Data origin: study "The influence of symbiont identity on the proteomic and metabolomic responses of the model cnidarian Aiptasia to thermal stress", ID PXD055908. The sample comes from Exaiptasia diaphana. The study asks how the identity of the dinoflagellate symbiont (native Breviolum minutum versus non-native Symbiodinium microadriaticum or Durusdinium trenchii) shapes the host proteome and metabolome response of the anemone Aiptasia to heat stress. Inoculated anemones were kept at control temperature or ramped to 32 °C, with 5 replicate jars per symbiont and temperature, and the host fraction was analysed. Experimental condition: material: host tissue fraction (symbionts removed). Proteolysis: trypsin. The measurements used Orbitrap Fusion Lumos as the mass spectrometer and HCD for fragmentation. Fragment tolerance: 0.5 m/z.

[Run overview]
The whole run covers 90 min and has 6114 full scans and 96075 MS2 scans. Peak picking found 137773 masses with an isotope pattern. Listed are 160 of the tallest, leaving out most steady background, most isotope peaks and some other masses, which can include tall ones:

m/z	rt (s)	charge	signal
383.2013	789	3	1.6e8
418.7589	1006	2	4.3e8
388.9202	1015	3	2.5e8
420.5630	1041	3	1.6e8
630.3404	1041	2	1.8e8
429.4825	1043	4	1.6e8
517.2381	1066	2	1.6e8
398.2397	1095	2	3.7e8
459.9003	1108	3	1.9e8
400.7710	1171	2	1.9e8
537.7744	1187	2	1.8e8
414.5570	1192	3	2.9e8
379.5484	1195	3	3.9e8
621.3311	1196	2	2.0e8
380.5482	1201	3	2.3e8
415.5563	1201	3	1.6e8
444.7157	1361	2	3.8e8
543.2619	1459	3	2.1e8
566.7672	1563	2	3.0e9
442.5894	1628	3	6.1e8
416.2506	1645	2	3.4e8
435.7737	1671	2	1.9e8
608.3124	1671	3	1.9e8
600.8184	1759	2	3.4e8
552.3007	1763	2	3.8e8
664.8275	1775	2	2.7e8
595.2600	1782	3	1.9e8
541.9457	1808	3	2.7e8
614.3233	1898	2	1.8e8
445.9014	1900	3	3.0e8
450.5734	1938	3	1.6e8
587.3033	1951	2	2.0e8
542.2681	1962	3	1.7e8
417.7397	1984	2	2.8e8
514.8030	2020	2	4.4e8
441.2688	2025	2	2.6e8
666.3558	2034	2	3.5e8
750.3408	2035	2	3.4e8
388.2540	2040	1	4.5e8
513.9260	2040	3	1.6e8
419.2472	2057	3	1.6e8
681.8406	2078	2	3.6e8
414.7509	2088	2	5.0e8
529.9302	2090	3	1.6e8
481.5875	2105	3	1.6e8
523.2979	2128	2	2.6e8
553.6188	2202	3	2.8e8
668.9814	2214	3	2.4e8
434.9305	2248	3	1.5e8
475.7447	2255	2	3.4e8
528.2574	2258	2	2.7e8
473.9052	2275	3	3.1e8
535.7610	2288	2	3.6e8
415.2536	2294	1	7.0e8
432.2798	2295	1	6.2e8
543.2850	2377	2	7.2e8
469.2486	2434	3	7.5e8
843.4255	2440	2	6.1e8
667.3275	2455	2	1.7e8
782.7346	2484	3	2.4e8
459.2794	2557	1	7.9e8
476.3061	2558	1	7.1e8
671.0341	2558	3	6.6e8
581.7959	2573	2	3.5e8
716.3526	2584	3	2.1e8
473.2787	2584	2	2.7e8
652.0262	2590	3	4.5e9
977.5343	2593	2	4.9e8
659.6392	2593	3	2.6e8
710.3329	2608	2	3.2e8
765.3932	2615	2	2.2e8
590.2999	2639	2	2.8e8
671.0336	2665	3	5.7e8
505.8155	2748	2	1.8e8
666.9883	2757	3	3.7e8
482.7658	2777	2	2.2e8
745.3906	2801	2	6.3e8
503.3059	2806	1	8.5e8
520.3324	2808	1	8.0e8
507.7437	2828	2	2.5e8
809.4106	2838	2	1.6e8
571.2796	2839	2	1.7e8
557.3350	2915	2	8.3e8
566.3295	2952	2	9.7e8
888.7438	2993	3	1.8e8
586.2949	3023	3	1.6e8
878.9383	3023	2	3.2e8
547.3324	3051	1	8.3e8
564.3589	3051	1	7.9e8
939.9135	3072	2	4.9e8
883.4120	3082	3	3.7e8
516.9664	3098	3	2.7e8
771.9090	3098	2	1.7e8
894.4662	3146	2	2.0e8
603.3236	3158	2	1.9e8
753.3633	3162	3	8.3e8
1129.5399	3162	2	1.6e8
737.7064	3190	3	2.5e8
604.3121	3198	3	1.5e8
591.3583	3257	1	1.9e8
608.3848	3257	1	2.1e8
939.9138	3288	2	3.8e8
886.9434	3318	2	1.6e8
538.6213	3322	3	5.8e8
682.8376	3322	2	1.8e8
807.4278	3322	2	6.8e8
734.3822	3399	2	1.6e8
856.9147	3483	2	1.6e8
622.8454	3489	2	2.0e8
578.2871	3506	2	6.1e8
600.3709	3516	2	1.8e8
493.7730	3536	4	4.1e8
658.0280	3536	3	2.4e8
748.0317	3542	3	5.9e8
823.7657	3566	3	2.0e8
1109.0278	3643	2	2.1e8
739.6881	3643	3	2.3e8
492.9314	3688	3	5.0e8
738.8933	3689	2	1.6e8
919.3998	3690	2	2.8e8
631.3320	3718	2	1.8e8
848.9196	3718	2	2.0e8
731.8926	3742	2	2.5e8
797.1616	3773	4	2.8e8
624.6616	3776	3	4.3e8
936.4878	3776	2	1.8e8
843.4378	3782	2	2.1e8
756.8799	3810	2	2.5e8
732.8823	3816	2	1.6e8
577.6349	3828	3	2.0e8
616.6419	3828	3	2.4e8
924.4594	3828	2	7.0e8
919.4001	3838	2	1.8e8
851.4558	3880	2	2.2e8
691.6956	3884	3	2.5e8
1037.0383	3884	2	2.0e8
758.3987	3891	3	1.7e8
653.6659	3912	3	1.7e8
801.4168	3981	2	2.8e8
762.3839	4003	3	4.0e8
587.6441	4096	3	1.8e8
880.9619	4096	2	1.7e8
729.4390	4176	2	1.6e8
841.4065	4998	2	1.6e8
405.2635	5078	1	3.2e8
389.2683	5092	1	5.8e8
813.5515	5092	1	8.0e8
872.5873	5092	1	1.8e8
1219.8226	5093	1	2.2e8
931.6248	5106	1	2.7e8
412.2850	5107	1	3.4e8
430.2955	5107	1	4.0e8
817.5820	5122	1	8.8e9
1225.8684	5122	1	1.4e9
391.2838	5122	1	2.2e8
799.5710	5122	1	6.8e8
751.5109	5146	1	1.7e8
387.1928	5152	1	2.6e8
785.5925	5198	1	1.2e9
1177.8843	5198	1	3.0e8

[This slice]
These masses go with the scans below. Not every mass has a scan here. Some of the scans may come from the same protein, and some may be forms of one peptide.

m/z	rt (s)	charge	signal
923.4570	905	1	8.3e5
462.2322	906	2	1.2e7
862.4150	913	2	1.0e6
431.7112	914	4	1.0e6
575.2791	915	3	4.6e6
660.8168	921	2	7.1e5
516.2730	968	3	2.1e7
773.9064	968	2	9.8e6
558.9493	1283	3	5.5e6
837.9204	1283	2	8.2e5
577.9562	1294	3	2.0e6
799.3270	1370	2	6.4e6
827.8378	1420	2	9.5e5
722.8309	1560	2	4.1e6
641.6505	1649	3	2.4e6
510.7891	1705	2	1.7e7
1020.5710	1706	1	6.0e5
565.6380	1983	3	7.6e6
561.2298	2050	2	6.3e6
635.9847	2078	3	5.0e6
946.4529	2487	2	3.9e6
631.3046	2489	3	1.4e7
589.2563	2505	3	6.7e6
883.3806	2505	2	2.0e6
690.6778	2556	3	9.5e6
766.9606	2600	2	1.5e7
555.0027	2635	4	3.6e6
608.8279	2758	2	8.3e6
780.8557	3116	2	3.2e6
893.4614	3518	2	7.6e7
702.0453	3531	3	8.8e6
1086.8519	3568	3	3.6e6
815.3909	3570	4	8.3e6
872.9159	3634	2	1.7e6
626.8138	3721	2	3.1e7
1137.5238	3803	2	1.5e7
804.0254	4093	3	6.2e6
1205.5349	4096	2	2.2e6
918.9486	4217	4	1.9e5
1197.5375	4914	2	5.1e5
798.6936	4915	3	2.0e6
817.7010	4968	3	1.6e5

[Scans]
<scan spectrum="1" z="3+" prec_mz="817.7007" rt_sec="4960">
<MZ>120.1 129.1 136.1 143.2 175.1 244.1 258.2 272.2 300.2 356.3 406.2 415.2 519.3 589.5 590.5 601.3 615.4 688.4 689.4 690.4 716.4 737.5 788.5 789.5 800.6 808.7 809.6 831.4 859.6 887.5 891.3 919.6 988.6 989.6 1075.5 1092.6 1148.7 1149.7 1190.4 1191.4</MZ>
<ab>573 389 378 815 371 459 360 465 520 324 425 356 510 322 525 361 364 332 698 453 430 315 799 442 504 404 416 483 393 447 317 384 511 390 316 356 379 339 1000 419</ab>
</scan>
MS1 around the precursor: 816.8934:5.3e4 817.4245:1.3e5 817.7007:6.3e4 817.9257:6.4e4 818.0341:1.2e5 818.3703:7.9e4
Labelled peaks: 129.1 y1-H2O | 143.2 a1 | 272.2 a2 | 300.2 b2 | 406.2 y3 | 415.2 b3 | 519.3 y4 | 590.5 y5 | 601.3 b5 | 689.4 y6 | 716.4 b6 | 788.5 y7 | 789.5 y7+i | 831.4 b7 | 887.5 y8 | 988.6 y9 | 989.6 y9+i | 1075.5 b9 | 1148.7 y10 | 1149.7 y10+i | 1190.4 b10 | 1191.4 b10+i
Peptide call: (cam)-LEDADDDEDDLC(cam)TVVVALMQK
Certainty: 55%
Not ruled out: LE(cam)DADDDEDDLC(cam)TVVVALMQK, 15%
The doubt is over which residue is modified.

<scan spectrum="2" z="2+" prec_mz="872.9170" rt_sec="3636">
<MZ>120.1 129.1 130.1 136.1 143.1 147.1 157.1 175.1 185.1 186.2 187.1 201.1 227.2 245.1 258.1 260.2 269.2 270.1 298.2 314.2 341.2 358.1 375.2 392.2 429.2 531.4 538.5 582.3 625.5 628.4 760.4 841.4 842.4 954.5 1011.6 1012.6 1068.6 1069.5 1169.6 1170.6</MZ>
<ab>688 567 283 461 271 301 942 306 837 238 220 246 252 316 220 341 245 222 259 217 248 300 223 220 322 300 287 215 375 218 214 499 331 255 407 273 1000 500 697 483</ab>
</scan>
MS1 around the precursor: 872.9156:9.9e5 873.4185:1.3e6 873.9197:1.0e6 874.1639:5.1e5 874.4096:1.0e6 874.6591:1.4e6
Labelled peaks: 120.1 immonium F | 129.1 y1-H2O | 136.1 immonium Y | 147.1 y1 | 157.1 a2 | 185.1 b2 | 260.2 y2 | 314.2 b3 | 375.2 y3 | 429.2 b4 | 538.5 y4 | 625.5 y5 | 841.4 y7 | 842.4 y7+i | 954.5 y8 | 1011.6 y9 | 1012.6 y9+i | 1068.6 y10 | 1069.5 y10+i | 1169.6 y11 | 1170.6 y11+i
Peptide call: ALEDFTGGLSESYDLK
Certainty: 99%

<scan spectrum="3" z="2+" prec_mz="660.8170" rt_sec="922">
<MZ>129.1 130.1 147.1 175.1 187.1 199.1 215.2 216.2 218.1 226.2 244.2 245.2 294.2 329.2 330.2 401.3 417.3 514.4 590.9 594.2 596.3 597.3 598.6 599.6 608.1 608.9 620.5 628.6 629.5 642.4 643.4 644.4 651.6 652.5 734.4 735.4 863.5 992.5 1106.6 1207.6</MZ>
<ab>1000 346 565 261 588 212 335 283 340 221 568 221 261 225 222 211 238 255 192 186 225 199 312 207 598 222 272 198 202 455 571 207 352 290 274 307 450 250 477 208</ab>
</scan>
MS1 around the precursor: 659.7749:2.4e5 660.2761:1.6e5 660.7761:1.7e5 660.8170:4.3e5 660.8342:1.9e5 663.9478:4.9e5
Labelled peaks: 129.1 y1-H2O | 147.1 y1 | 187.1 a2 | 215.2 b2 | 218.1 y2 | 329.2 b3 | 620.5 y6 | 651.6 prec-H2O^2 | 734.4 y7 | 863.5 y8 | 992.5 y9 | 1106.6 y10 | 1207.6 y11
Peptide call: ITNEQ(deam)NSSLDAK
Certainty: 60%
Not ruled out: ITNEQN(deam)SSLDAK, 40%
The doubt is over which residue is modified.

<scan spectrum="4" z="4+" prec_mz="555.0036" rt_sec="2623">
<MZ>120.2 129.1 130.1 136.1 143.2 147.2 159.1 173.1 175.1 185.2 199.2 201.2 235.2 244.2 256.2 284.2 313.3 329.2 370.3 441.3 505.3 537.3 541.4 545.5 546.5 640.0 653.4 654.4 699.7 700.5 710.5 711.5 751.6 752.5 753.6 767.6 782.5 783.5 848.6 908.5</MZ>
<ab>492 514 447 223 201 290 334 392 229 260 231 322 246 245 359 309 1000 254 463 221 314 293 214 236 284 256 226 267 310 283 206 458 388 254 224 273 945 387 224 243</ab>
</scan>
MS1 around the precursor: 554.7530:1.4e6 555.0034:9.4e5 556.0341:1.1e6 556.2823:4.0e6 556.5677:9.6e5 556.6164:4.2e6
Labelled peaks: 147.2 y1 | 159.1 immonium W | 244.2 y2-H2O | 256.2 b2 | 370.3 b3 | 505.3 y4 | 653.4 b5 | 654.4 y16^3 | 710.5 b6 | 782.5 y13^2
Peptide call: VRNPWGNDREWEGDWGDK as its M+1 isotope
Certainty: 90%

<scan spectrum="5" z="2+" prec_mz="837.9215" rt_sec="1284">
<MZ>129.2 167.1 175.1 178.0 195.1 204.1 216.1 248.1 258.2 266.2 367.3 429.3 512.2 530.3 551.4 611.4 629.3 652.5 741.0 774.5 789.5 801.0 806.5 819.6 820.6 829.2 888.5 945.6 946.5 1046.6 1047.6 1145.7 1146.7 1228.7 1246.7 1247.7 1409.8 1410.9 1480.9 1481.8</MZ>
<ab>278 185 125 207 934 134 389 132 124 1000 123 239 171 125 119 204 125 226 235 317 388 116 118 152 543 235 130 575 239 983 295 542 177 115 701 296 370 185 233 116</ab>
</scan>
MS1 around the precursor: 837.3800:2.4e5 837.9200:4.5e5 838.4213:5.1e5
Labelled peaks: 167.1 a2 | 175.1 y1 | 195.1 b2 | 248.1 b3-H2O | 266.2 b3 | 429.3 b4 | 512.2 b5-H2O | 530.3 b5 | 551.4 y4 | 611.4 b6-H2O | 629.3 b6 | 652.5 y5 | 741.0 y13^2 | 789.5 y6 | 829.2 prec-H2O^2 | 888.5 y7 | 945.6 y8 | 946.5 y8+i | 1046.6 y9 | 1047.6 y9+i | 1145.7 y10 | 1146.7 y10+i | 1228.7 y11-H2O | 1246.7 y11 | 1247.7 y11+i | 1409.8 y12 | 1410.9 y12+i | 1480.9 y13 | 1481.8 y13+i
Peptide call: GHAYTVTGVHTVNYR
Certainty: 99%

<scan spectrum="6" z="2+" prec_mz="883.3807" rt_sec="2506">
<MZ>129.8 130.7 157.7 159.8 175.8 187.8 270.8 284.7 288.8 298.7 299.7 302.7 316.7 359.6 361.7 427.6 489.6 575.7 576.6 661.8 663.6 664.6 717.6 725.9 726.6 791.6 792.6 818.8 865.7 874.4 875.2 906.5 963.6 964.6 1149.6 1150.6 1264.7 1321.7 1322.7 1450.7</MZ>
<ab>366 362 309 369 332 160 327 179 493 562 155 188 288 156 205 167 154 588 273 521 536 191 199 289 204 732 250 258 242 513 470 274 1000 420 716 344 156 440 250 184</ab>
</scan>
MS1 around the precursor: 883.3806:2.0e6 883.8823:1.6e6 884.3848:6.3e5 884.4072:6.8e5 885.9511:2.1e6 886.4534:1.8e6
Labelled peaks: 575.7 y9^2 | 661.8 y11^2 | 663.6 y5 | 664.6 y5+i | 725.9 y12^2 | 791.6 y6 | 792.6 y6+i | 818.8 y13^2 | 874.4 prec-H2O^2 | 906.5 y7 | 963.6 y8 | 964.6 y8+i | 1149.6 y9 | 1150.6 y9+i | 1264.7 y10 | 1321.7 y11 | 1322.7 y11+i | 1450.7 y12
Peptide call: EWEGDWGDKSSQWR
Certainty: 99%

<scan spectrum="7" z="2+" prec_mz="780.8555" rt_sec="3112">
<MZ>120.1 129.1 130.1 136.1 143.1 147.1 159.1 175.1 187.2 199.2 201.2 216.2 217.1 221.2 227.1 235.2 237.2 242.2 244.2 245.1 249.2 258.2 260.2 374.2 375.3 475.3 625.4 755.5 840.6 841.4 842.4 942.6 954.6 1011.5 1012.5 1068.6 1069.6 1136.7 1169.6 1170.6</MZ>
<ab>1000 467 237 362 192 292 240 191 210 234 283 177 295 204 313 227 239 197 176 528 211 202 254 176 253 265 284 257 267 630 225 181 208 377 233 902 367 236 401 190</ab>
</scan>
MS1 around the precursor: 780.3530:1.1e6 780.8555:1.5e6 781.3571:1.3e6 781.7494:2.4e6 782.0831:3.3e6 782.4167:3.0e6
Relative to scan 2, the neutral mass is about 184.12 Da lighter. The peaks in common include that scan's y2, y3, y5, y7, y8, y9, y10 and y11. Shifted by that mass: that scan's b4 to 245.1 (b2 here).
Labelled peaks: 120.1 immonium F | 129.1 y1-H2O | 136.1 immonium Y | 147.1 y1 | 217.1 a2 | 227.1 b2-H2O | 242.2 y2-H2O | 245.1 b2 | 260.2 y2 | 374.2 b3-H2O | 375.3 y3 | 475.3 b4-H2O | 625.4 y5 | 841.4 y7 | 842.4 y7+i | 954.6 y8 | 1011.5 y9 | 1012.5 y9+i | 1068.6 y10 | 1069.6 y10+i | 1169.6 y11 | 1170.6 y11+i
Peptide call: EDFTGGLSESYDLK
Certainty: 99%

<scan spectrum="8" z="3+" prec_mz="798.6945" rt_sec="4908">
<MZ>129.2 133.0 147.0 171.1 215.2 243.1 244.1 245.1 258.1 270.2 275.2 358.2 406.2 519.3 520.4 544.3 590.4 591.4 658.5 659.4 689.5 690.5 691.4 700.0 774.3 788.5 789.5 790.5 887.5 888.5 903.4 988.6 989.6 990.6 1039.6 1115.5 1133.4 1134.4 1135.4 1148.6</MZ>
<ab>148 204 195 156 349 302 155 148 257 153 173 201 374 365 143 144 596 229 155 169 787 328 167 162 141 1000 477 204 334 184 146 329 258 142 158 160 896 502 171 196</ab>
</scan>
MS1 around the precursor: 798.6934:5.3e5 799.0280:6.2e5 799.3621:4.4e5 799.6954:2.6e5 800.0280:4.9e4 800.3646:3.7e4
Labelled peaks: 147.0 y1 | 215.2 a2 | 243.1 b2 | 258.1 y2-NH3 | 275.2 y2 | 358.2 b3 | 406.2 y3 | 519.3 y4 | 520.4 y4+i | 544.3 b5 | 590.4 y5 | 591.4 y5+i | 659.4 b6 | 689.5 y6 | 690.5 y6+i | 774.3 b7 | 788.5 y7 | 789.5 y7+i | 887.5 y8 | 888.5 y8+i | 903.4 b8 | 988.6 y9 | 989.6 y9+i | 1115.5 b20-H2O^2 or b10-H2O | 1133.4 b10 | 1134.4 b10+i | 1148.6 y10
Peptide call: LEDADDDEDDLC(cam)TVVVALMQK
Certainty: 99%

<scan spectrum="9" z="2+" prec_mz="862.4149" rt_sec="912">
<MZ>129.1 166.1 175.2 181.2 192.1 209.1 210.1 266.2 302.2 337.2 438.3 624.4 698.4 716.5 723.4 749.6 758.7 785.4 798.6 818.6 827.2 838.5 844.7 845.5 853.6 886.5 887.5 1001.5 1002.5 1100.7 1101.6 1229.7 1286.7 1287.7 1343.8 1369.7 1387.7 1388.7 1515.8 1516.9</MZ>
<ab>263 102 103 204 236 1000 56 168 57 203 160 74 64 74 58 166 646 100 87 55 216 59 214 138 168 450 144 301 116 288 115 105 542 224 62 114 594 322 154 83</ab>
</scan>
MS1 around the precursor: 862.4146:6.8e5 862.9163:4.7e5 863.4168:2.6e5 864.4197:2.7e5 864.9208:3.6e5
Labelled peaks: 175.2 y1 | 181.2 a2 | 192.1 b2-NH3 | 209.1 b2 | 337.2 b3 | 438.3 b4 | 624.4 b6 | 698.4 y6 | 723.4 b7 | 749.6 y14-H2O^2 | 758.7 y14^2 | 785.4 y7 | 827.2 y15^2 | 838.5 b8 | 853.6 prec-H2O^2 | 886.5 y8 | 887.5 y8+i | 1001.5 y9 | 1002.5 y9+i | 1100.7 y10 | 1101.6 y10+i | 1229.7 y11 | 1286.7 y12 | 1287.7 y12+i | 1343.8 b13-H2O | 1369.7 y13-H2O | 1387.7 y13 | 1388.7 y13+i | 1515.8 y14 | 1516.9 y14+i
Peptide call: AHKTGEVDTSTSFTSR
Certainty: 99%

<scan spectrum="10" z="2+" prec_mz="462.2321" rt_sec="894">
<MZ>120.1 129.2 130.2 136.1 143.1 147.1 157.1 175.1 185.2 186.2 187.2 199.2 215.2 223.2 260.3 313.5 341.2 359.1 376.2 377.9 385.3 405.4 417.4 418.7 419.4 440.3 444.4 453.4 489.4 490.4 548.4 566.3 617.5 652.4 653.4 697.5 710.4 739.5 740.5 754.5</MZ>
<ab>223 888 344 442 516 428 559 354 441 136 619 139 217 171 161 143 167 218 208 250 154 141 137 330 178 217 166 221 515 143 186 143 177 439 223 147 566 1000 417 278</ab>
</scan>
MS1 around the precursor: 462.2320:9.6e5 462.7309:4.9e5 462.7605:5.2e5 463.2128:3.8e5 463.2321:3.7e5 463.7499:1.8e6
Labelled peaks: 136.1 immonium Y | 157.1 a2 or y1-H2O | 175.1 y1 | 185.2 b2 | 376.2 y3 | 418.7 y7^2 | 453.4 prec-H2O^2 | 489.4 y4 | 490.4 y4+i | 548.4 b5 | 652.4 y5 | 653.4 y5+i | 739.5 y6 | 740.5 y6+i
Peptide call: SPSYINSR
Certainty: 99%

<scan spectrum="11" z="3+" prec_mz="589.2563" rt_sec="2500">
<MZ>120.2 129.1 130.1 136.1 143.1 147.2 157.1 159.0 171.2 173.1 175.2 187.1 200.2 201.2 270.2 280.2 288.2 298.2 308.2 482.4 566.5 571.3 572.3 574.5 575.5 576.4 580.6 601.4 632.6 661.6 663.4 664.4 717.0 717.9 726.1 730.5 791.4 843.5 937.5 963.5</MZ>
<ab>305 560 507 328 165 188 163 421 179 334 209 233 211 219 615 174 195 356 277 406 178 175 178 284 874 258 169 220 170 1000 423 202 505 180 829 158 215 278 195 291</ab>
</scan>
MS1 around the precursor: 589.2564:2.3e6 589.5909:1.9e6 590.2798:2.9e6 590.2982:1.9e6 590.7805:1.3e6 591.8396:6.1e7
The same neutral mass as scan 6, in a different charge state and at about the same time. The peaks in common include scan 6's y5, y6, y8, y9^2, y11^2 and y12^2.
Labelled peaks: 159.0 immonium W | 175.2 y1 | 288.2 a2 | 298.2 b2-H2O | 482.4 y8^2 | 566.5 y9-H2O^2 | 575.5 y9^2 | 661.6 y11^2 | 663.4 y5 | 664.4 y5+i | 726.1 y12^2 | 791.4 y6 | 963.5 y8
Peptide call: EWEGDWGDKSSQWR
Certainty: 99%

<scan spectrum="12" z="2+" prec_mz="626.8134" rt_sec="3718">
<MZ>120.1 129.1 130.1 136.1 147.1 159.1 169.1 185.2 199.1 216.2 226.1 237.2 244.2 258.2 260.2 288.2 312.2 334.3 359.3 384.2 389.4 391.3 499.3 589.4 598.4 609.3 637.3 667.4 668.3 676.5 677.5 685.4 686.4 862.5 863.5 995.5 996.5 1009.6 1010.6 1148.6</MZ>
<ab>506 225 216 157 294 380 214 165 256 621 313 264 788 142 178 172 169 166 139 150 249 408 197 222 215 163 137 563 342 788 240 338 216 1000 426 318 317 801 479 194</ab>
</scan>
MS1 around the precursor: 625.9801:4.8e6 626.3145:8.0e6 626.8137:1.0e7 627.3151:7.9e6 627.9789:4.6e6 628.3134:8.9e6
Labelled peaks: 120.1 immonium F | 129.1 y1-H2O | 147.1 y1 | 159.1 immonium W | 216.2 a2 | 226.1 b2-H2O | 244.2 b2 | 258.2 y2-H2O | 389.4 y3 | 391.3 b3 | 589.4 y5 | 676.5 y6 | 677.5 y6+i | 862.5 y7 | 863.5 y7+i | 1009.6 y8 | 1010.6 y8+i
Peptide call: NEFWSSLLEK
Certainty: 99%

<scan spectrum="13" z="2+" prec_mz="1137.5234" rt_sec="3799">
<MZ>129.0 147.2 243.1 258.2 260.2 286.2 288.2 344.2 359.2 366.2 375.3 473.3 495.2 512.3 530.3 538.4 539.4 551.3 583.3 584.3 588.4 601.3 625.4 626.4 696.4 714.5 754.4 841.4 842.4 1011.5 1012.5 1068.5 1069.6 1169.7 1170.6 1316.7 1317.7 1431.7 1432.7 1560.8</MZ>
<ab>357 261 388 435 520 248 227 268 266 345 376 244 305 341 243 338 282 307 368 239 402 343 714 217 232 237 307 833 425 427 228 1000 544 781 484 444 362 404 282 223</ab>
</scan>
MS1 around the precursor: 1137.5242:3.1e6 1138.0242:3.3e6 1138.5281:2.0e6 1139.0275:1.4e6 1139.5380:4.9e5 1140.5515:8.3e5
Compared with scan 2, this peptide measures about 529.21 Da heavier. Shared peaks include that scan's y2, y3, y4, y5, y7, y9, y10 and y11. Shifted by that mass: scan 2's b2 to 714.5 (b8 here).
Labelled peaks: 129.0 y1-H2O | 147.2 y1 | 243.1 b3 | 260.2 y2 | 344.2 b4 | 375.3 y3 | 512.3 b6-H2O | 530.3 b6 | 538.4 y4 | 583.3 b7-H2O | 601.3 b7 | 625.4 y5 | 626.4 y5+i | 696.4 b8-H2O | 714.5 b8 | 754.4 y6 | 841.4 y7 | 842.4 y7+i | 1011.5 y9 | 1012.5 y9+i | 1068.5 y10 | 1069.6 y10+i | 1169.7 y11 | 1170.6 y11+i | 1316.7 y12 | 1317.7 y12+i | 1431.7 y13 | 1432.7 y13+i | 1560.8 y14
Peptide call: GGQTGEALEDFTGGLSESYDLK
Certainty: 99%

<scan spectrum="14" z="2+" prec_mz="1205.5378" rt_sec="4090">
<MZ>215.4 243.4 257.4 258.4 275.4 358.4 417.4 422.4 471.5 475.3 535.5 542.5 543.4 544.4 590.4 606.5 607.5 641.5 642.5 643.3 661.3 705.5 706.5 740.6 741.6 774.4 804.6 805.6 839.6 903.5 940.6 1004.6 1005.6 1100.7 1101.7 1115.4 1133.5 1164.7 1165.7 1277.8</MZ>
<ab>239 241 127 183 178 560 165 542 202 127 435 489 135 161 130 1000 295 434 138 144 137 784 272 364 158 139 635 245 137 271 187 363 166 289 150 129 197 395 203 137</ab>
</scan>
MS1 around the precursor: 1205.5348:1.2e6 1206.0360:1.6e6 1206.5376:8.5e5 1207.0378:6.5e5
Relative to scan 8, this peptide measures about 16.00 Da heavier. Shared peaks include scan 8's b2, b3, b5, b7, b8, b10 and y2. Moved by the same mass: that scan's y3 to 422.4, y4 to 535.5, y5 to 606.5, y6 to 705.5, y7 to 804.6.
Labelled peaks: 215.4 a2 | 243.4 b2 | 257.4 y2-H2O | 258.4 y2-NH3 | 275.4 y2 | 358.4 b3 | 422.4 y3 | 535.5 y4 | 544.4 b5 | 606.5 y5 | 607.5 y5+i | 641.5 b6-H2O | 642.5 b6-H2O+i | 705.5 y6 | 706.5 y6+i | 774.4 b7 | 804.6 y7 | 805.6 y7+i | 903.5 b8 | 1004.6 y9 | 1005.6 y9+i | 1115.4 b10-H2O | 1133.5 b10 | 1164.7 y10 | 1165.7 y10+i | 1277.8 y11
Peptide call: LEDADDDEDDLC(cam)TVVVALM(ox)QK
Certainty: 99%

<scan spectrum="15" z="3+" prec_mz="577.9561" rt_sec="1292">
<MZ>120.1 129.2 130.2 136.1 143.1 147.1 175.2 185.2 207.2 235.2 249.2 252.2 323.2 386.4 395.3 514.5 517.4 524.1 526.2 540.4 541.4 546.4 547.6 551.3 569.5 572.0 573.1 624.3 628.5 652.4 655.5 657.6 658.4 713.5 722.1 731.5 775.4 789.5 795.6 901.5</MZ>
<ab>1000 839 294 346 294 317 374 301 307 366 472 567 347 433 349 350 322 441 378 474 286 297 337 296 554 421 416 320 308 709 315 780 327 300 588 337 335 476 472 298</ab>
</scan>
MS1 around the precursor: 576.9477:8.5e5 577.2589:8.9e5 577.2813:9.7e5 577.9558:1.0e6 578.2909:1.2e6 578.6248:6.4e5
Labelled peaks: 136.1 immonium Y | 175.2 y1 | 252.2 b2 | 323.2 b3 | 524.1 y9^2 | 551.3 y4 | 572.0 prec-H2O^3 | 624.3 y11^2 | 652.4 y5 | 789.5 y6
Peptide call: GH(cam)AYTVTGVHTVNYR
Certainty: 50%
Not ruled out: (cam)-GHAYTVTGVHTVNYR, 25%
The doubt is over which residue is modified.

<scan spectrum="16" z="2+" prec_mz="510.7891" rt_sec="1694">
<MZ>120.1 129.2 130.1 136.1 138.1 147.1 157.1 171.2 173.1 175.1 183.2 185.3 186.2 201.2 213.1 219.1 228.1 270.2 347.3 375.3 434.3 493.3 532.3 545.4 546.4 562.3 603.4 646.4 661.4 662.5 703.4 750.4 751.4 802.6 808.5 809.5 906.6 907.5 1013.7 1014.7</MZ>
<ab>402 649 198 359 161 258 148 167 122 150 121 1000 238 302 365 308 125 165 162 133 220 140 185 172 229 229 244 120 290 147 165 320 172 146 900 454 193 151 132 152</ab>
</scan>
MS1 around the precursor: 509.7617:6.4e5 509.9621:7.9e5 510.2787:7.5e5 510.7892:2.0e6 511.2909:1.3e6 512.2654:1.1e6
Labelled peaks: 120.1 immonium F | 129.2 y1-H2O | 147.1 y1 | 185.3 a2 | 213.1 b2 | 347.3 y3 | 434.3 y4 | 545.4 y5-NH3 | 562.3 y5 | 646.4 a6 | 661.4 y6 | 662.5 y6+i | 808.5 y7 | 809.5 y7+i | 907.5 y8
Peptide call: LVFVQSAEK
Certainty: 99%

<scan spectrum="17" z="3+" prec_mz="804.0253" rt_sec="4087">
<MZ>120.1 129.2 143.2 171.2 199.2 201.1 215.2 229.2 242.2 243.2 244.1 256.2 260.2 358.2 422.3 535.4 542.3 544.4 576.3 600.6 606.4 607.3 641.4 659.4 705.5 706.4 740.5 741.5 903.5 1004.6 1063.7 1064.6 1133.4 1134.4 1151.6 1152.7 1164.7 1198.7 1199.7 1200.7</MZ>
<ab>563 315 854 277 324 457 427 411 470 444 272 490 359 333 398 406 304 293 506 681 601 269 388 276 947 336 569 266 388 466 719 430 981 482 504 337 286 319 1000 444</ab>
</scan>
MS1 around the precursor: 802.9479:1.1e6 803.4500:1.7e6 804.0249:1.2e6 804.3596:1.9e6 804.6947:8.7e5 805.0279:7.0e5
Same neutral mass as scan 14, in a different charge state and at about the same time. The peaks in common include that scan's b5, b10, y3, y4, y5, y6, y9 and y10.
Labelled peaks: 129.2 y1-H2O | 215.2 a2 | 358.2 b3 | 422.3 y3 | 535.4 y4 | 544.4 b5 | 606.4 y5 | 607.3 y5+i | 659.4 b6 | 705.5 y6 | 706.4 y6+i | 903.5 y8 | 1004.6 y9 | 1133.4 b10 | 1134.4 b10+i | 1164.7 y10
Peptide call: LEDADDDEDDLC(cam)TVVVALM(ox)QK
Certainty: 99%

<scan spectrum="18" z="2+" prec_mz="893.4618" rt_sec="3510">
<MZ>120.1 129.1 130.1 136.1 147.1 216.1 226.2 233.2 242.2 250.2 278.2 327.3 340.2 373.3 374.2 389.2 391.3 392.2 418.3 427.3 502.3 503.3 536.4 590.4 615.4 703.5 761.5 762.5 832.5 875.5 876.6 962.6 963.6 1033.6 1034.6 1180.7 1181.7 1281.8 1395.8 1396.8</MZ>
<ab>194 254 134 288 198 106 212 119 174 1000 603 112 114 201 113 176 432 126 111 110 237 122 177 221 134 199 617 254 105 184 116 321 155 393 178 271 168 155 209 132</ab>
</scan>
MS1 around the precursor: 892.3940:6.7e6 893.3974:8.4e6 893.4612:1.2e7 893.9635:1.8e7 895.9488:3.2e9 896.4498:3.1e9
Labelled peaks: 120.1 immonium F | 129.1 y1-H2O | 136.1 immonium Y | 147.1 y1 | 242.2 y2-H2O | 250.2 a2 | 278.2 b2 | 373.3 y3 | 391.3 b3 | 392.2 b3+i | 536.4 y4 | 761.5 y6 | 762.5 y6+i | 875.5 y7 | 876.6 y7+i | 962.6 y8 | 963.6 y8+i | 1033.6 y9 | 1034.6 y9+i | 1180.7 y10 | 1181.7 y10+i | 1281.8 y11 | 1395.8 y12 | 1396.8 y12+i
Peptide call: NYINTFASNPQYLIK
Certainty: 99%

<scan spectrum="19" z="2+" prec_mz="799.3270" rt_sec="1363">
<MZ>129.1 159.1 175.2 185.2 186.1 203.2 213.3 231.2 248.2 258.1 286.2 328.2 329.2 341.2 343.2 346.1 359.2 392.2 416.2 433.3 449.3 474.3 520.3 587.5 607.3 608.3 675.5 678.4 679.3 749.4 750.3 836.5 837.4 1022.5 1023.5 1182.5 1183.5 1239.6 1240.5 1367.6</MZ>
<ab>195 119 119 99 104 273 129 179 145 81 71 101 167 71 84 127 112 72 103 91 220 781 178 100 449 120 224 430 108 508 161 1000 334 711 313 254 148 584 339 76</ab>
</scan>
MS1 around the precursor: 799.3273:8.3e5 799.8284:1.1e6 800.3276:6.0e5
Labelled peaks: 159.1 immonium W | 175.2 y1 | 203.2 a2 | 213.3 b2-H2O | 231.2 b2 | 341.2 b3-H2O | 359.2 b3 | 392.2 y3 | 416.2 b4 | 449.3 y4 | 520.3 y5 | 607.3 y6 | 608.3 y6+i | 675.5 y13-H2O^2 | 678.4 y7 | 679.3 y7+i | 749.4 y8 | 750.3 y8+i | 836.5 y9 | 837.4 y9+i | 1022.5 y10 | 1023.5 y10+i | 1182.5 y11 | 1183.5 y11+i | 1239.6 y12 | 1240.5 y12+i | 1367.6 y13
Peptide call: TEQGC(cam)WSAASAGGC(cam)R
Certainty: 99%

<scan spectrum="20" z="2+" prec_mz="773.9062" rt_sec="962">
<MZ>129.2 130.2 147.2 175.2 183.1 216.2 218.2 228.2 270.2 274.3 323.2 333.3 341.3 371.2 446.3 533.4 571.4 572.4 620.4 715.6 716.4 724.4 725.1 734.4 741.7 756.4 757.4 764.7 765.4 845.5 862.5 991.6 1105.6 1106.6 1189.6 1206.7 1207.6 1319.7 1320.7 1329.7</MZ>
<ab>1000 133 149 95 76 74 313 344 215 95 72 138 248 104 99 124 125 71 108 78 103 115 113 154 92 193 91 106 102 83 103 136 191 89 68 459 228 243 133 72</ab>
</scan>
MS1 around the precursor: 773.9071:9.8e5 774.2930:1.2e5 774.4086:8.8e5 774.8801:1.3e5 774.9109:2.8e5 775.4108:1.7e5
Labelled peaks: 129.2 y1-H2O | 147.2 y1 | 218.2 y2 | 228.2 b2 | 323.2 b3-H2O | 333.3 y3 | 341.3 b3 | 446.3 y4 | 533.4 y5 | 620.4 y6 | 715.6 y13-H2O^2 | 716.4 y7-H2O | 724.4 y13^2 | 734.4 y7 | 845.5 y8-NH3 | 862.5 y8 | 991.6 y9 | 1105.6 y10 | 1106.6 y10+i | 1189.6 y11-NH3 | 1206.7 y11 | 1207.6 y11+i | 1319.7 y12 | 1320.7 y12+i | 1329.7 b12
Peptide call: VKITNEQNSSLDAK
Certainty: 99%

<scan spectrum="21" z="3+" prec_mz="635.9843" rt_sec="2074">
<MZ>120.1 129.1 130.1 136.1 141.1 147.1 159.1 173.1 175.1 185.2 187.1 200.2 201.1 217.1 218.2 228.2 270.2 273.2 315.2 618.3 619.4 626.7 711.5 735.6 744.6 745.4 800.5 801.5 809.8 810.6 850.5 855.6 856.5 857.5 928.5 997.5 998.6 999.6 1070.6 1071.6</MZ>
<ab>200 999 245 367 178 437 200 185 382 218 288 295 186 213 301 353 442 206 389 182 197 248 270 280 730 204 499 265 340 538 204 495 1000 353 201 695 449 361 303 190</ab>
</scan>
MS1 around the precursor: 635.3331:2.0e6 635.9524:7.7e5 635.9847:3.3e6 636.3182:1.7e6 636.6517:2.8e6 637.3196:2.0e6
Labelled peaks: 129.1 y1-H2O | 147.1 y1 | 175.1 b2 | 200.2 y2-H2O | 218.2 y2 | 270.2 b3-H2O | 618.3 b6-H2O | 735.6 y14-H2O^2 | 744.6 y14^2 | 800.5 y7 | 801.5 y7+i | 809.8 y15^2 | 928.5 y8 | 1070.6 y10 | 1071.6 y10+i
Peptide call: SSLMGC(cam)SIAAKPNEIEAK
Certainty: 99%

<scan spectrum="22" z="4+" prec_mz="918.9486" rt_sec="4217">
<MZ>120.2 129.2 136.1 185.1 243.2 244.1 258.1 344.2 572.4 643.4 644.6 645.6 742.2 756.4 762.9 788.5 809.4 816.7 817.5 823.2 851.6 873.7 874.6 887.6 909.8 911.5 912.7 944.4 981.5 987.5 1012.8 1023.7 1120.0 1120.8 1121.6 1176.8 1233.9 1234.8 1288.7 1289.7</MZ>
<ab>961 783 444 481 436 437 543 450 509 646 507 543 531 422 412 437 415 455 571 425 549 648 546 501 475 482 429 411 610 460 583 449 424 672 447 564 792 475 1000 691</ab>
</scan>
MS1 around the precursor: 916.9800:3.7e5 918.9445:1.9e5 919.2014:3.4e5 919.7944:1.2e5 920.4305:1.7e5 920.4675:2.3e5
Labelled peaks: 120.2 immonium F | 129.2 y1-H2O | 136.1 immonium Y | 243.2 b3 | 344.2 b4 | 572.4 y5-H2O | 1176.8 y20^2 | 1233.9 y22^2 | 1288.7 y11
Peptide call: GGQTGEALEDFTGGLSESYDLKKPPEDLFAIMQK as its M+1 isotope
Certainty: 35%
Not ruled out: GGQTGEALEDFTGGLSESYDLKKPPEDLFAIMQ(deam)K, 20%
Deamidation and a 13C precursor both add about 1 Da.

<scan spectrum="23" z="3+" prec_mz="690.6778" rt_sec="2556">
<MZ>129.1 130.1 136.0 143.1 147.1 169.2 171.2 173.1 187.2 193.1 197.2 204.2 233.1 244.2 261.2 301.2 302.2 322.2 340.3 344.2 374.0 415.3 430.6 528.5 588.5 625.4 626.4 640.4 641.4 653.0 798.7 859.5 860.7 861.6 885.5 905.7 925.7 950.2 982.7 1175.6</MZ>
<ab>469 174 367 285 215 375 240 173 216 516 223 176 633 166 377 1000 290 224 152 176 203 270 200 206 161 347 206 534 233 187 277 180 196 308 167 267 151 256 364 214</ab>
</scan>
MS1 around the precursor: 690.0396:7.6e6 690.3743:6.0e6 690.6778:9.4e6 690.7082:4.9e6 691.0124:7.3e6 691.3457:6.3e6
Labelled peaks: 129.1 y1-H2O | 136.0 immonium Y | 147.1 y1 | 187.2 y2-NH3 | 204.2 y2 | 233.1 a2 | 261.2 b2 | 301.2 y3 | 344.2 b3-H2O | 415.3 y4 | 430.6 y11^3 | 588.5 y10^2 | 640.4 y6 | 641.4 y6+i | 798.7 y14^2 | 885.5 b15^2 | 905.7 y16^2 | 1175.6 y10
Peptide call: M(ox)LTIGYSIYKEDPQNPGK
Certainty: 90%

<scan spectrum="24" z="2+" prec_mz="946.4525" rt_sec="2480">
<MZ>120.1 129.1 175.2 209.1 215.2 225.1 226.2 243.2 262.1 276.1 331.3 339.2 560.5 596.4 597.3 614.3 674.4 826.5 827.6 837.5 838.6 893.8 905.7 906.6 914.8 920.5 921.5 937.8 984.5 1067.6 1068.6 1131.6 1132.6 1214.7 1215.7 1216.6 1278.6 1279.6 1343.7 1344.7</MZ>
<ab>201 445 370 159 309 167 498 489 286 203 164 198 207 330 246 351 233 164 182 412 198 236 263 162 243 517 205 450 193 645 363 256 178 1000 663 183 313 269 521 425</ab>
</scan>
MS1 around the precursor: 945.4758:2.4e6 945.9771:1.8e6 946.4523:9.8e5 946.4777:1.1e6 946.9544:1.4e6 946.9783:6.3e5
Labelled peaks: 120.1 immonium F | 175.2 y1 | 215.2 a2 | 225.1 b2-H2O | 243.2 b2 | 339.2 b3-H2O | 560.5 y5 | 596.4 b5-H2O | 614.3 b5 | 674.4 y6 | 837.5 y7 | 838.6 y7+i | 937.8 prec-H2O^2 | 984.5 y8 | 1131.6 y9 | 1132.6 y9+i | 1278.6 y10 | 1279.6 y10+i
Peptide call: ELNKEFFM(ox)YNQSVAR
Certainty: 99%

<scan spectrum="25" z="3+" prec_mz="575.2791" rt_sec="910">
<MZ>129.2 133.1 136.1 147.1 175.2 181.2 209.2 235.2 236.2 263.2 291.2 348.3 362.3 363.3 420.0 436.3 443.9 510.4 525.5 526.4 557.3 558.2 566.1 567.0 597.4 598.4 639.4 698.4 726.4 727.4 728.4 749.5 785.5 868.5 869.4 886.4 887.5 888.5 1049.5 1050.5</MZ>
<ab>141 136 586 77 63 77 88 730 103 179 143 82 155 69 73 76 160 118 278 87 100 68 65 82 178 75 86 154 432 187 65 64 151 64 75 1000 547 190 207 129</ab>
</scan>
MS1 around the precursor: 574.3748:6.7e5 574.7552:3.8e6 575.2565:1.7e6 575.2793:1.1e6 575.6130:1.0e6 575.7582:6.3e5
Same neutral mass as scan 9, in a different charge state and at about the same time. The peaks in common include scan 9's b2, y1, y6, y7 and y8.
Labelled peaks: 175.2 y1 | 181.2 a2 | 209.2 b2 | 362.3 b7^2 | 420.0 b8^2 | 443.9 y8^2 | 510.4 y4 | 597.4 y5 | 598.4 y5+i | 698.4 y6 | 749.5 y14-H2O^2 | 785.5 y7 | 868.5 y8-H2O | 869.4 y8-NH3 | 886.4 y8 | 887.5 y8+i
Peptide call: AHKTGEVDTSTSFTSR
Certainty: 99%

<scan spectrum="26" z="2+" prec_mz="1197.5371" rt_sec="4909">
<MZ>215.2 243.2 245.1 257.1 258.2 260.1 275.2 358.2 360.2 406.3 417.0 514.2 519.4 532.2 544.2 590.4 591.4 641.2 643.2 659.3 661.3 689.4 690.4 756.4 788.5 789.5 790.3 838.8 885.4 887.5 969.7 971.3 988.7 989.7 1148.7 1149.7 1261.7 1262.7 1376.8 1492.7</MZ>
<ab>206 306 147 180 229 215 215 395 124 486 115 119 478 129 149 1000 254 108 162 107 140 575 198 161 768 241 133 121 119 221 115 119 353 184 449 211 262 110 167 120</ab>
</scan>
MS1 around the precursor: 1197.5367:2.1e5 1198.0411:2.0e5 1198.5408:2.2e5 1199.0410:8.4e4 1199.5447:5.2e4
Same neutral mass as scan 8, at another charge and at about the same time. The peaks in common include that scan's y3, y4, y5, y6, y7, y8, y9 and y10.
Labelled peaks: 215.2 a2 | 243.2 b2 | 257.1 y2-H2O | 258.2 y2-NH3 | 275.2 y2 | 358.2 b3 | 406.3 y3 | 519.4 y4 | 544.2 b5 | 590.4 y5 | 591.4 y5+i | 641.2 b6-H2O | 659.3 b6 | 689.4 y6 | 690.4 y6+i | 756.4 b7-H2O | 788.5 y7 | 789.5 y7+i | 885.4 b8-H2O | 887.5 y8 | 988.7 y9 | 989.7 y9+i | 1148.7 y10 | 1149.7 y10+i | 1261.7 y11 | 1262.7 y11+i | 1376.8 y12
Peptide call: LEDADDDEDDLC(cam)TVVVALMQK
Certainty: 99%

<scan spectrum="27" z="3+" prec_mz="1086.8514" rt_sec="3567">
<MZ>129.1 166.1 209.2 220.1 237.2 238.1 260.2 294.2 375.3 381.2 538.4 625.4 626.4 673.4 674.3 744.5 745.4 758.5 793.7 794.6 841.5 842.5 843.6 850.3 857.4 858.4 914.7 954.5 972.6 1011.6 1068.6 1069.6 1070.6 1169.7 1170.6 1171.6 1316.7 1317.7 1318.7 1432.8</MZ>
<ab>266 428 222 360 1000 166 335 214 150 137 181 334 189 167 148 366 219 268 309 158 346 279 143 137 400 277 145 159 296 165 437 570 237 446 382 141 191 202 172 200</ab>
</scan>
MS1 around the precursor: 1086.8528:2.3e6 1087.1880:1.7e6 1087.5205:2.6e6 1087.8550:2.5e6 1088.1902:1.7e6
Relative to scan 13, the neutral mass is about 984.50 Da heavier. Shared peaks include scan 13's y3, y4, y5, y7, y9, y10, y11 and y12.
Labelled peaks: 129.1 y1-H2O | 209.2 a2 | 237.2 b2 | 260.2 y2 | 294.2 b3 | 375.3 y3 | 381.2 b4 | 538.4 y4 | 625.4 y5 | 673.4 b6 | 744.5 b7 | 745.4 b7+i | 793.7 b16^2 | 841.5 y7 | 850.3 b17^2 | 857.4 b8 | 858.4 b8+i | 914.7 b18^2 | 954.5 y8 | 1011.6 y9 | 1068.6 y10 | 1169.7 y11 | 1170.6 y11+i | 1316.7 y12 | 1317.7 b26^2
Peptide call: VHGSYEALKGGQTGEALEDFTGGLSESYDLK
Certainty: 99%

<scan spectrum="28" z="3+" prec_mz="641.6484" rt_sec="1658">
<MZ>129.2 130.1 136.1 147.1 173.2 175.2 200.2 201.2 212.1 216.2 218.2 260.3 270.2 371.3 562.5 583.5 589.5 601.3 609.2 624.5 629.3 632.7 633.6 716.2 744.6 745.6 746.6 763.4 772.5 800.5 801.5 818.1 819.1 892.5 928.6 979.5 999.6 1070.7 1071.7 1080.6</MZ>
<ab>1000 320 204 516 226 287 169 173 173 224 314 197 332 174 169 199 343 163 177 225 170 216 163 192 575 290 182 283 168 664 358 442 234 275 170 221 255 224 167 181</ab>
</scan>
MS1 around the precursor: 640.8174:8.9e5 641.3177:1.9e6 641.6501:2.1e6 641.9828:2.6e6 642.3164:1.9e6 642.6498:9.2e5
Labelled peaks: 129.2 y1-H2O | 147.1 y1 | 175.2 b2 | 200.2 y2-H2O | 201.2 y2-NH3 | 218.2 y2 | 260.3 a3 | 270.2 b3-H2O | 583.5 y11-H2O^2 or y16^3 | 589.5 y5 | 716.2 y13^2 | 744.6 y14^2 | 800.5 y7 | 801.5 y7+i | 818.1 y15^2 | 928.6 y8 | 999.6 y9 | 1070.7 y10 | 1071.7 y10+i
Peptide call: SSLM(ox)GC(cam)SIAAKPNEIEAK as its M+1 isotope
Certainty: 99%

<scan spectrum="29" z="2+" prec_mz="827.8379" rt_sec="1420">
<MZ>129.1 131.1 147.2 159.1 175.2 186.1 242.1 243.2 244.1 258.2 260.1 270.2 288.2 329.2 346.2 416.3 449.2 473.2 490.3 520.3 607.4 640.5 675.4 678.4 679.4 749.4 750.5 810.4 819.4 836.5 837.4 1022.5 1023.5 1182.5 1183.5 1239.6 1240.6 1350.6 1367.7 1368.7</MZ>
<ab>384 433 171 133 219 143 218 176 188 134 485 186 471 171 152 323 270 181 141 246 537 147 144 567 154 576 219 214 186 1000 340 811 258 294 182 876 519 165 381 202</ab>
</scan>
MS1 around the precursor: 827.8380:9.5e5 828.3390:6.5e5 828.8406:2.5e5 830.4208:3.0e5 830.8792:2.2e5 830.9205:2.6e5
Compared with scan 19, the neutral mass is about 57.02 Da heavier. Shared peaks include that scan's y6, y7, y8, y9, y10, y11, y12 and y13. Shifted by that mass: scan 19's b2 to 288.2, b3 to 416.3, b4 to 473.2.
Labelled peaks: 131.1 a1 | 175.2 y1 | 260.1 a2 | 270.2 b2-H2O | 288.2 b2 | 416.3 b3 | 449.2 y4 | 473.2 b4 | 520.3 y5 | 607.4 y6 | 675.4 y13-H2O^2 | 678.4 y7 | 679.4 y7+i | 749.4 y8 | 750.5 y8+i | 819.4 b6 | 836.5 y9 | 837.4 y9+i | 1022.5 y10 | 1023.5 y10+i | 1182.5 y11 | 1183.5 y11+i | 1239.6 y12 | 1240.6 y12+i | 1350.6 y13-NH3 | 1367.7 y13 | 1368.7 y13+i
Peptide call: (cam)-TEQGC(cam)WSAASAGGC(cam)R
Certainty: 70%

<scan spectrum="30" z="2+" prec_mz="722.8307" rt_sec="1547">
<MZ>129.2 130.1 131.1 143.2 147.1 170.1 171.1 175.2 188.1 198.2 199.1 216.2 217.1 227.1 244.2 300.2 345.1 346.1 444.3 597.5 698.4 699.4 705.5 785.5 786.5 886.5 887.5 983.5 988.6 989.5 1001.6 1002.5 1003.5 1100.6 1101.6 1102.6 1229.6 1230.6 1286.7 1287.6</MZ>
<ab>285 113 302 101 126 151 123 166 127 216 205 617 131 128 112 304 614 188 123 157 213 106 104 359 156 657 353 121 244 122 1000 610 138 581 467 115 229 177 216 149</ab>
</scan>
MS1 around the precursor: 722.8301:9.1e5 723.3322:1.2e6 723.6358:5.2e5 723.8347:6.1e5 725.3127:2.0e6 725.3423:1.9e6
Compared with scan 9, this peptide measures about 279.17 Da lighter. The peaks in common include that scan's y1, y6, y7, y8, y9, y10, y11 and y12. Shifted by that mass: that scan's b6 to 345.1 (b3 here), b7 to 444.3 (b4 here).
Labelled peaks: 131.1 a1 | 175.2 y1 | 188.1 a2 | 198.2 b2-H2O | 216.2 b2 | 244.2 y2-H2O | 345.1 b3 | 444.3 b4 | 597.5 y5 | 698.4 y6 | 699.4 y6+i | 785.5 y7 | 786.5 y7+i | 886.5 y8 | 887.5 y8+i | 983.5 y9-H2O | 1001.6 y9 | 1002.5 y9+i | 1100.6 y10 | 1101.6 y10+i | 1229.6 y11 | 1230.6 y11+i | 1286.7 y12 | 1287.6 y12+i
Peptide call: (cam)-TGEVDTSTSFTSR
Certainty: 85%

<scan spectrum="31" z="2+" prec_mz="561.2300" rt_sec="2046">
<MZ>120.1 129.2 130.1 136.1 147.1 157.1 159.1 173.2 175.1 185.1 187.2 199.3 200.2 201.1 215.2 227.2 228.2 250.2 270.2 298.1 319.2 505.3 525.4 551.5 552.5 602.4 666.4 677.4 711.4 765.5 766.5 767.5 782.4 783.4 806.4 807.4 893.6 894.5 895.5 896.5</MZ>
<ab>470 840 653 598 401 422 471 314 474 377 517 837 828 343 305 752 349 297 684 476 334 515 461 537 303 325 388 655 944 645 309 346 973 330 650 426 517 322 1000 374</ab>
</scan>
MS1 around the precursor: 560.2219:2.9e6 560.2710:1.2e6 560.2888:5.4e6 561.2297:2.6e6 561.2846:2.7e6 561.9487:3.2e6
Compared with scan 6, this peptide measures about 644.30 Da lighter. Shifted by that mass: scan 6's y6 to 147.1 (y1 here), y8 to 319.2 (y3 here), y9 to 505.3 (y4 here), y11 to 677.4 (y6 here), y12 to 806.4 (y7 here).
Labelled peaks: 129.2 y1-H2O | 147.1 y1 | 159.1 immonium W | 298.1 b2-H2O | 319.2 y3 | 505.3 y4 | 677.4 y6 | 806.4 y7 | 807.4 y7+i
Peptide call: EWEGDWGDK
Certainty: 99%

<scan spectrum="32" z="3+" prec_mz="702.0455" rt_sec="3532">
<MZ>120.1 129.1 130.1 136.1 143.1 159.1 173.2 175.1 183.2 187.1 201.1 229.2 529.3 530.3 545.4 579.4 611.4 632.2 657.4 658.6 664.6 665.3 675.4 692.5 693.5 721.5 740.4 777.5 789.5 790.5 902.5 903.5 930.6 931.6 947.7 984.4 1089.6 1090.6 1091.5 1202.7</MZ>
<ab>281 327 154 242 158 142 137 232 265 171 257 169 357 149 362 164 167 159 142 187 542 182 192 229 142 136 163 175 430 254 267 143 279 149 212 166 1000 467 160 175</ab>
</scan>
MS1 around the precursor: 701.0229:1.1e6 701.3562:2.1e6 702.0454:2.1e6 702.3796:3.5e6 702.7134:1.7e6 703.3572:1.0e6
Labelled peaks: 120.1 immonium F | 136.1 immonium Y | 175.1 y1 | 183.2 a2 | 529.3 y4 | 530.3 y4+i | 545.4 y9^2 | 632.2 y16^3 | 657.4 y5 | 658.6 y11^2 | 664.6 y17^3 | 789.5 b7 | 790.5 b7+i | 902.5 b8 | 903.5 b8+i | 947.7 y16^2 | 1089.6 y9 | 1090.6 y9+i | 1202.7 y10
Peptide call: LPPGNYFIIPSTFKPQER
Certainty: 90%

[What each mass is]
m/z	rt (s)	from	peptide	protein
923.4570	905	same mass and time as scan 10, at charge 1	SPSYINSR	Uncharacterized protein (A0A913X0D8)
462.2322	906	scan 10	SPSYINSR	Uncharacterized protein (A0A913X0D8)
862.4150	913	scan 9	AHKTGEVDTSTSFTSR	Uncharacterized protein (A0A913X0D8)
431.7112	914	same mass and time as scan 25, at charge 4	AHKTGEVDTSTSFTSR	Uncharacterized protein (A0A913X0D8)
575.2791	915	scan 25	AHKTGEVDTSTSFTSR	Uncharacterized protein (A0A913X0D8)
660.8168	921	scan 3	ITNEQ(deam)NSSLDAK (site uncertain)	Uncharacterized protein (A0A913X0D8)
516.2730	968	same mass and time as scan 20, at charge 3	VKITNEQNSSLDAK	Uncharacterized protein (A0A913X0D8)
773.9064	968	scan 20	VKITNEQNSSLDAK	Uncharacterized protein (A0A913X0D8)
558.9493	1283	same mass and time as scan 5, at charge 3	GHAYTVTGVHTVNYR	Uncharacterized protein (A0A913X0D8)
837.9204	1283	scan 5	GHAYTVTGVHTVNYR	Uncharacterized protein (A0A913X0D8)
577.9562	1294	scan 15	GH(cam)AYTVTGVHTVNYR (only a guess)	Uncharacterized protein (A0A913X0D8), if the peptide is right
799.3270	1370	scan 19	TEQGC(cam)WSAASAGGC(cam)R	Uncharacterized protein (A0A913X0D8)
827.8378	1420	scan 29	(cam)-TEQGC(cam)WSAASAGGC(cam)R (uncertain)	Uncharacterized protein (A0A913X0D8), if the peptide is right
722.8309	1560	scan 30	(cam)-TGEVDTSTSFTSR	Uncharacterized protein (A0A913X0D8)
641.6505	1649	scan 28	SSLM(ox)GC(cam)SIAAKPNEIEAK as its M+1 isotope	Uncharacterized protein (A0A913X0D8)
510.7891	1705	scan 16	LVFVQSAEK	Uncharacterized protein (A0A913X0D8)
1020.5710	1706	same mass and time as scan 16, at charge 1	LVFVQSAEK	Uncharacterized protein (A0A913X0D8)
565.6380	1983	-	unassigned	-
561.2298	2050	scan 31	EWEGDWGDK	Uncharacterized protein (A0A913X0D8)
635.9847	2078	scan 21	SSLMGC(cam)SIAAKPNEIEAK	Uncharacterized protein (A0A913X0D8)
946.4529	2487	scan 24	ELNKEFFM(ox)YNQSVAR	Uncharacterized protein (A0A913X0D8)
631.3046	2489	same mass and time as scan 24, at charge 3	ELNKEFFM(ox)YNQSVAR	Uncharacterized protein (A0A913X0D8)
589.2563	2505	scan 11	EWEGDWGDKSSQWR	Uncharacterized protein (A0A913X0D8)
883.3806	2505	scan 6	EWEGDWGDKSSQWR	Uncharacterized protein (A0A913X0D8)
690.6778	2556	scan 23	M(ox)LTIGYSIYKEDPQNPGK	Uncharacterized protein (A0A913X0D8)
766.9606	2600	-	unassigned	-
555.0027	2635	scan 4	VRNPWGNDREWEGDWGDK as its M+1 isotope	Uncharacterized protein (A0A913X0D8)
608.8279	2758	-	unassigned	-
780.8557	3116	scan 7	EDFTGGLSESYDLK	Uncharacterized protein (A0A913X0D8)
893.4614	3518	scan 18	NYINTFASNPQYLIK	Uncharacterized protein (A0A913X0D8)
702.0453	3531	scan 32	LPPGNYFIIPSTFKPQER	Uncharacterized protein (A0A913X0D8)
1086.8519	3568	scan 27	VHGSYEALKGGQTGEALEDFTGGLSESYDLK	Uncharacterized protein (A0A913X0D8)
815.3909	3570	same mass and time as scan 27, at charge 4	VHGSYEALKGGQTGEALEDFTGGLSESYDLK	Uncharacterized protein (A0A913X0D8)
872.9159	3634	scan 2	ALEDFTGGLSESYDLK	Uncharacterized protein (A0A913X0D8)
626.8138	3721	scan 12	NEFWSSLLEK	Uncharacterized protein (A0A913X0D8)
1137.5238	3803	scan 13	GGQTGEALEDFTGGLSESYDLK	Uncharacterized protein (A0A913X0D8)
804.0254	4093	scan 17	LEDADDDEDDLC(cam)TVVVALM(ox)QK	Uncharacterized protein (A0A913X0D8)
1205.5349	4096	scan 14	LEDADDDEDDLC(cam)TVVVALM(ox)QK	Uncharacterized protein (A0A913X0D8)
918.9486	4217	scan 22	GGQTGEALEDFTGGLSESYDLKKPPEDLFAIMQK as its M+1 isotope (only a guess)	Uncharacterized protein (A0A913X0D8), if the peptide is right
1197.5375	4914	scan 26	LEDADDDEDDLC(cam)TVVVALMQK	Uncharacterized protein (A0A913X0D8)
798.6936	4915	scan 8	LEDADDDEDDLC(cam)TVVVALMQK	Uncharacterized protein (A0A913X0D8)
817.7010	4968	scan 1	(cam)-LEDADDDEDDLC(cam)TVVVALMQK (uncertain)	Uncharacterized protein (A0A913X0D8), if the peptide is right

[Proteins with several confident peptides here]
- Scans 2, 3, 4, 5, 6, 7, 8, 9, 10, 11, 12, 13, 14, 16, 17, 18, 19, 20, 21, 23, 24, 25, 26, 27, 28, 30, 31 and 32: 22 peptides of Uncharacterized protein (A0A913X0D8). These scans cover residues 133-151, 156-186, 203-220, 228-242, 251-273, 329-379, 391-431, 439-456, 468-483 and 488-501 of its 665 residues. Scans 1, 15, 22 and 29 may belong here too.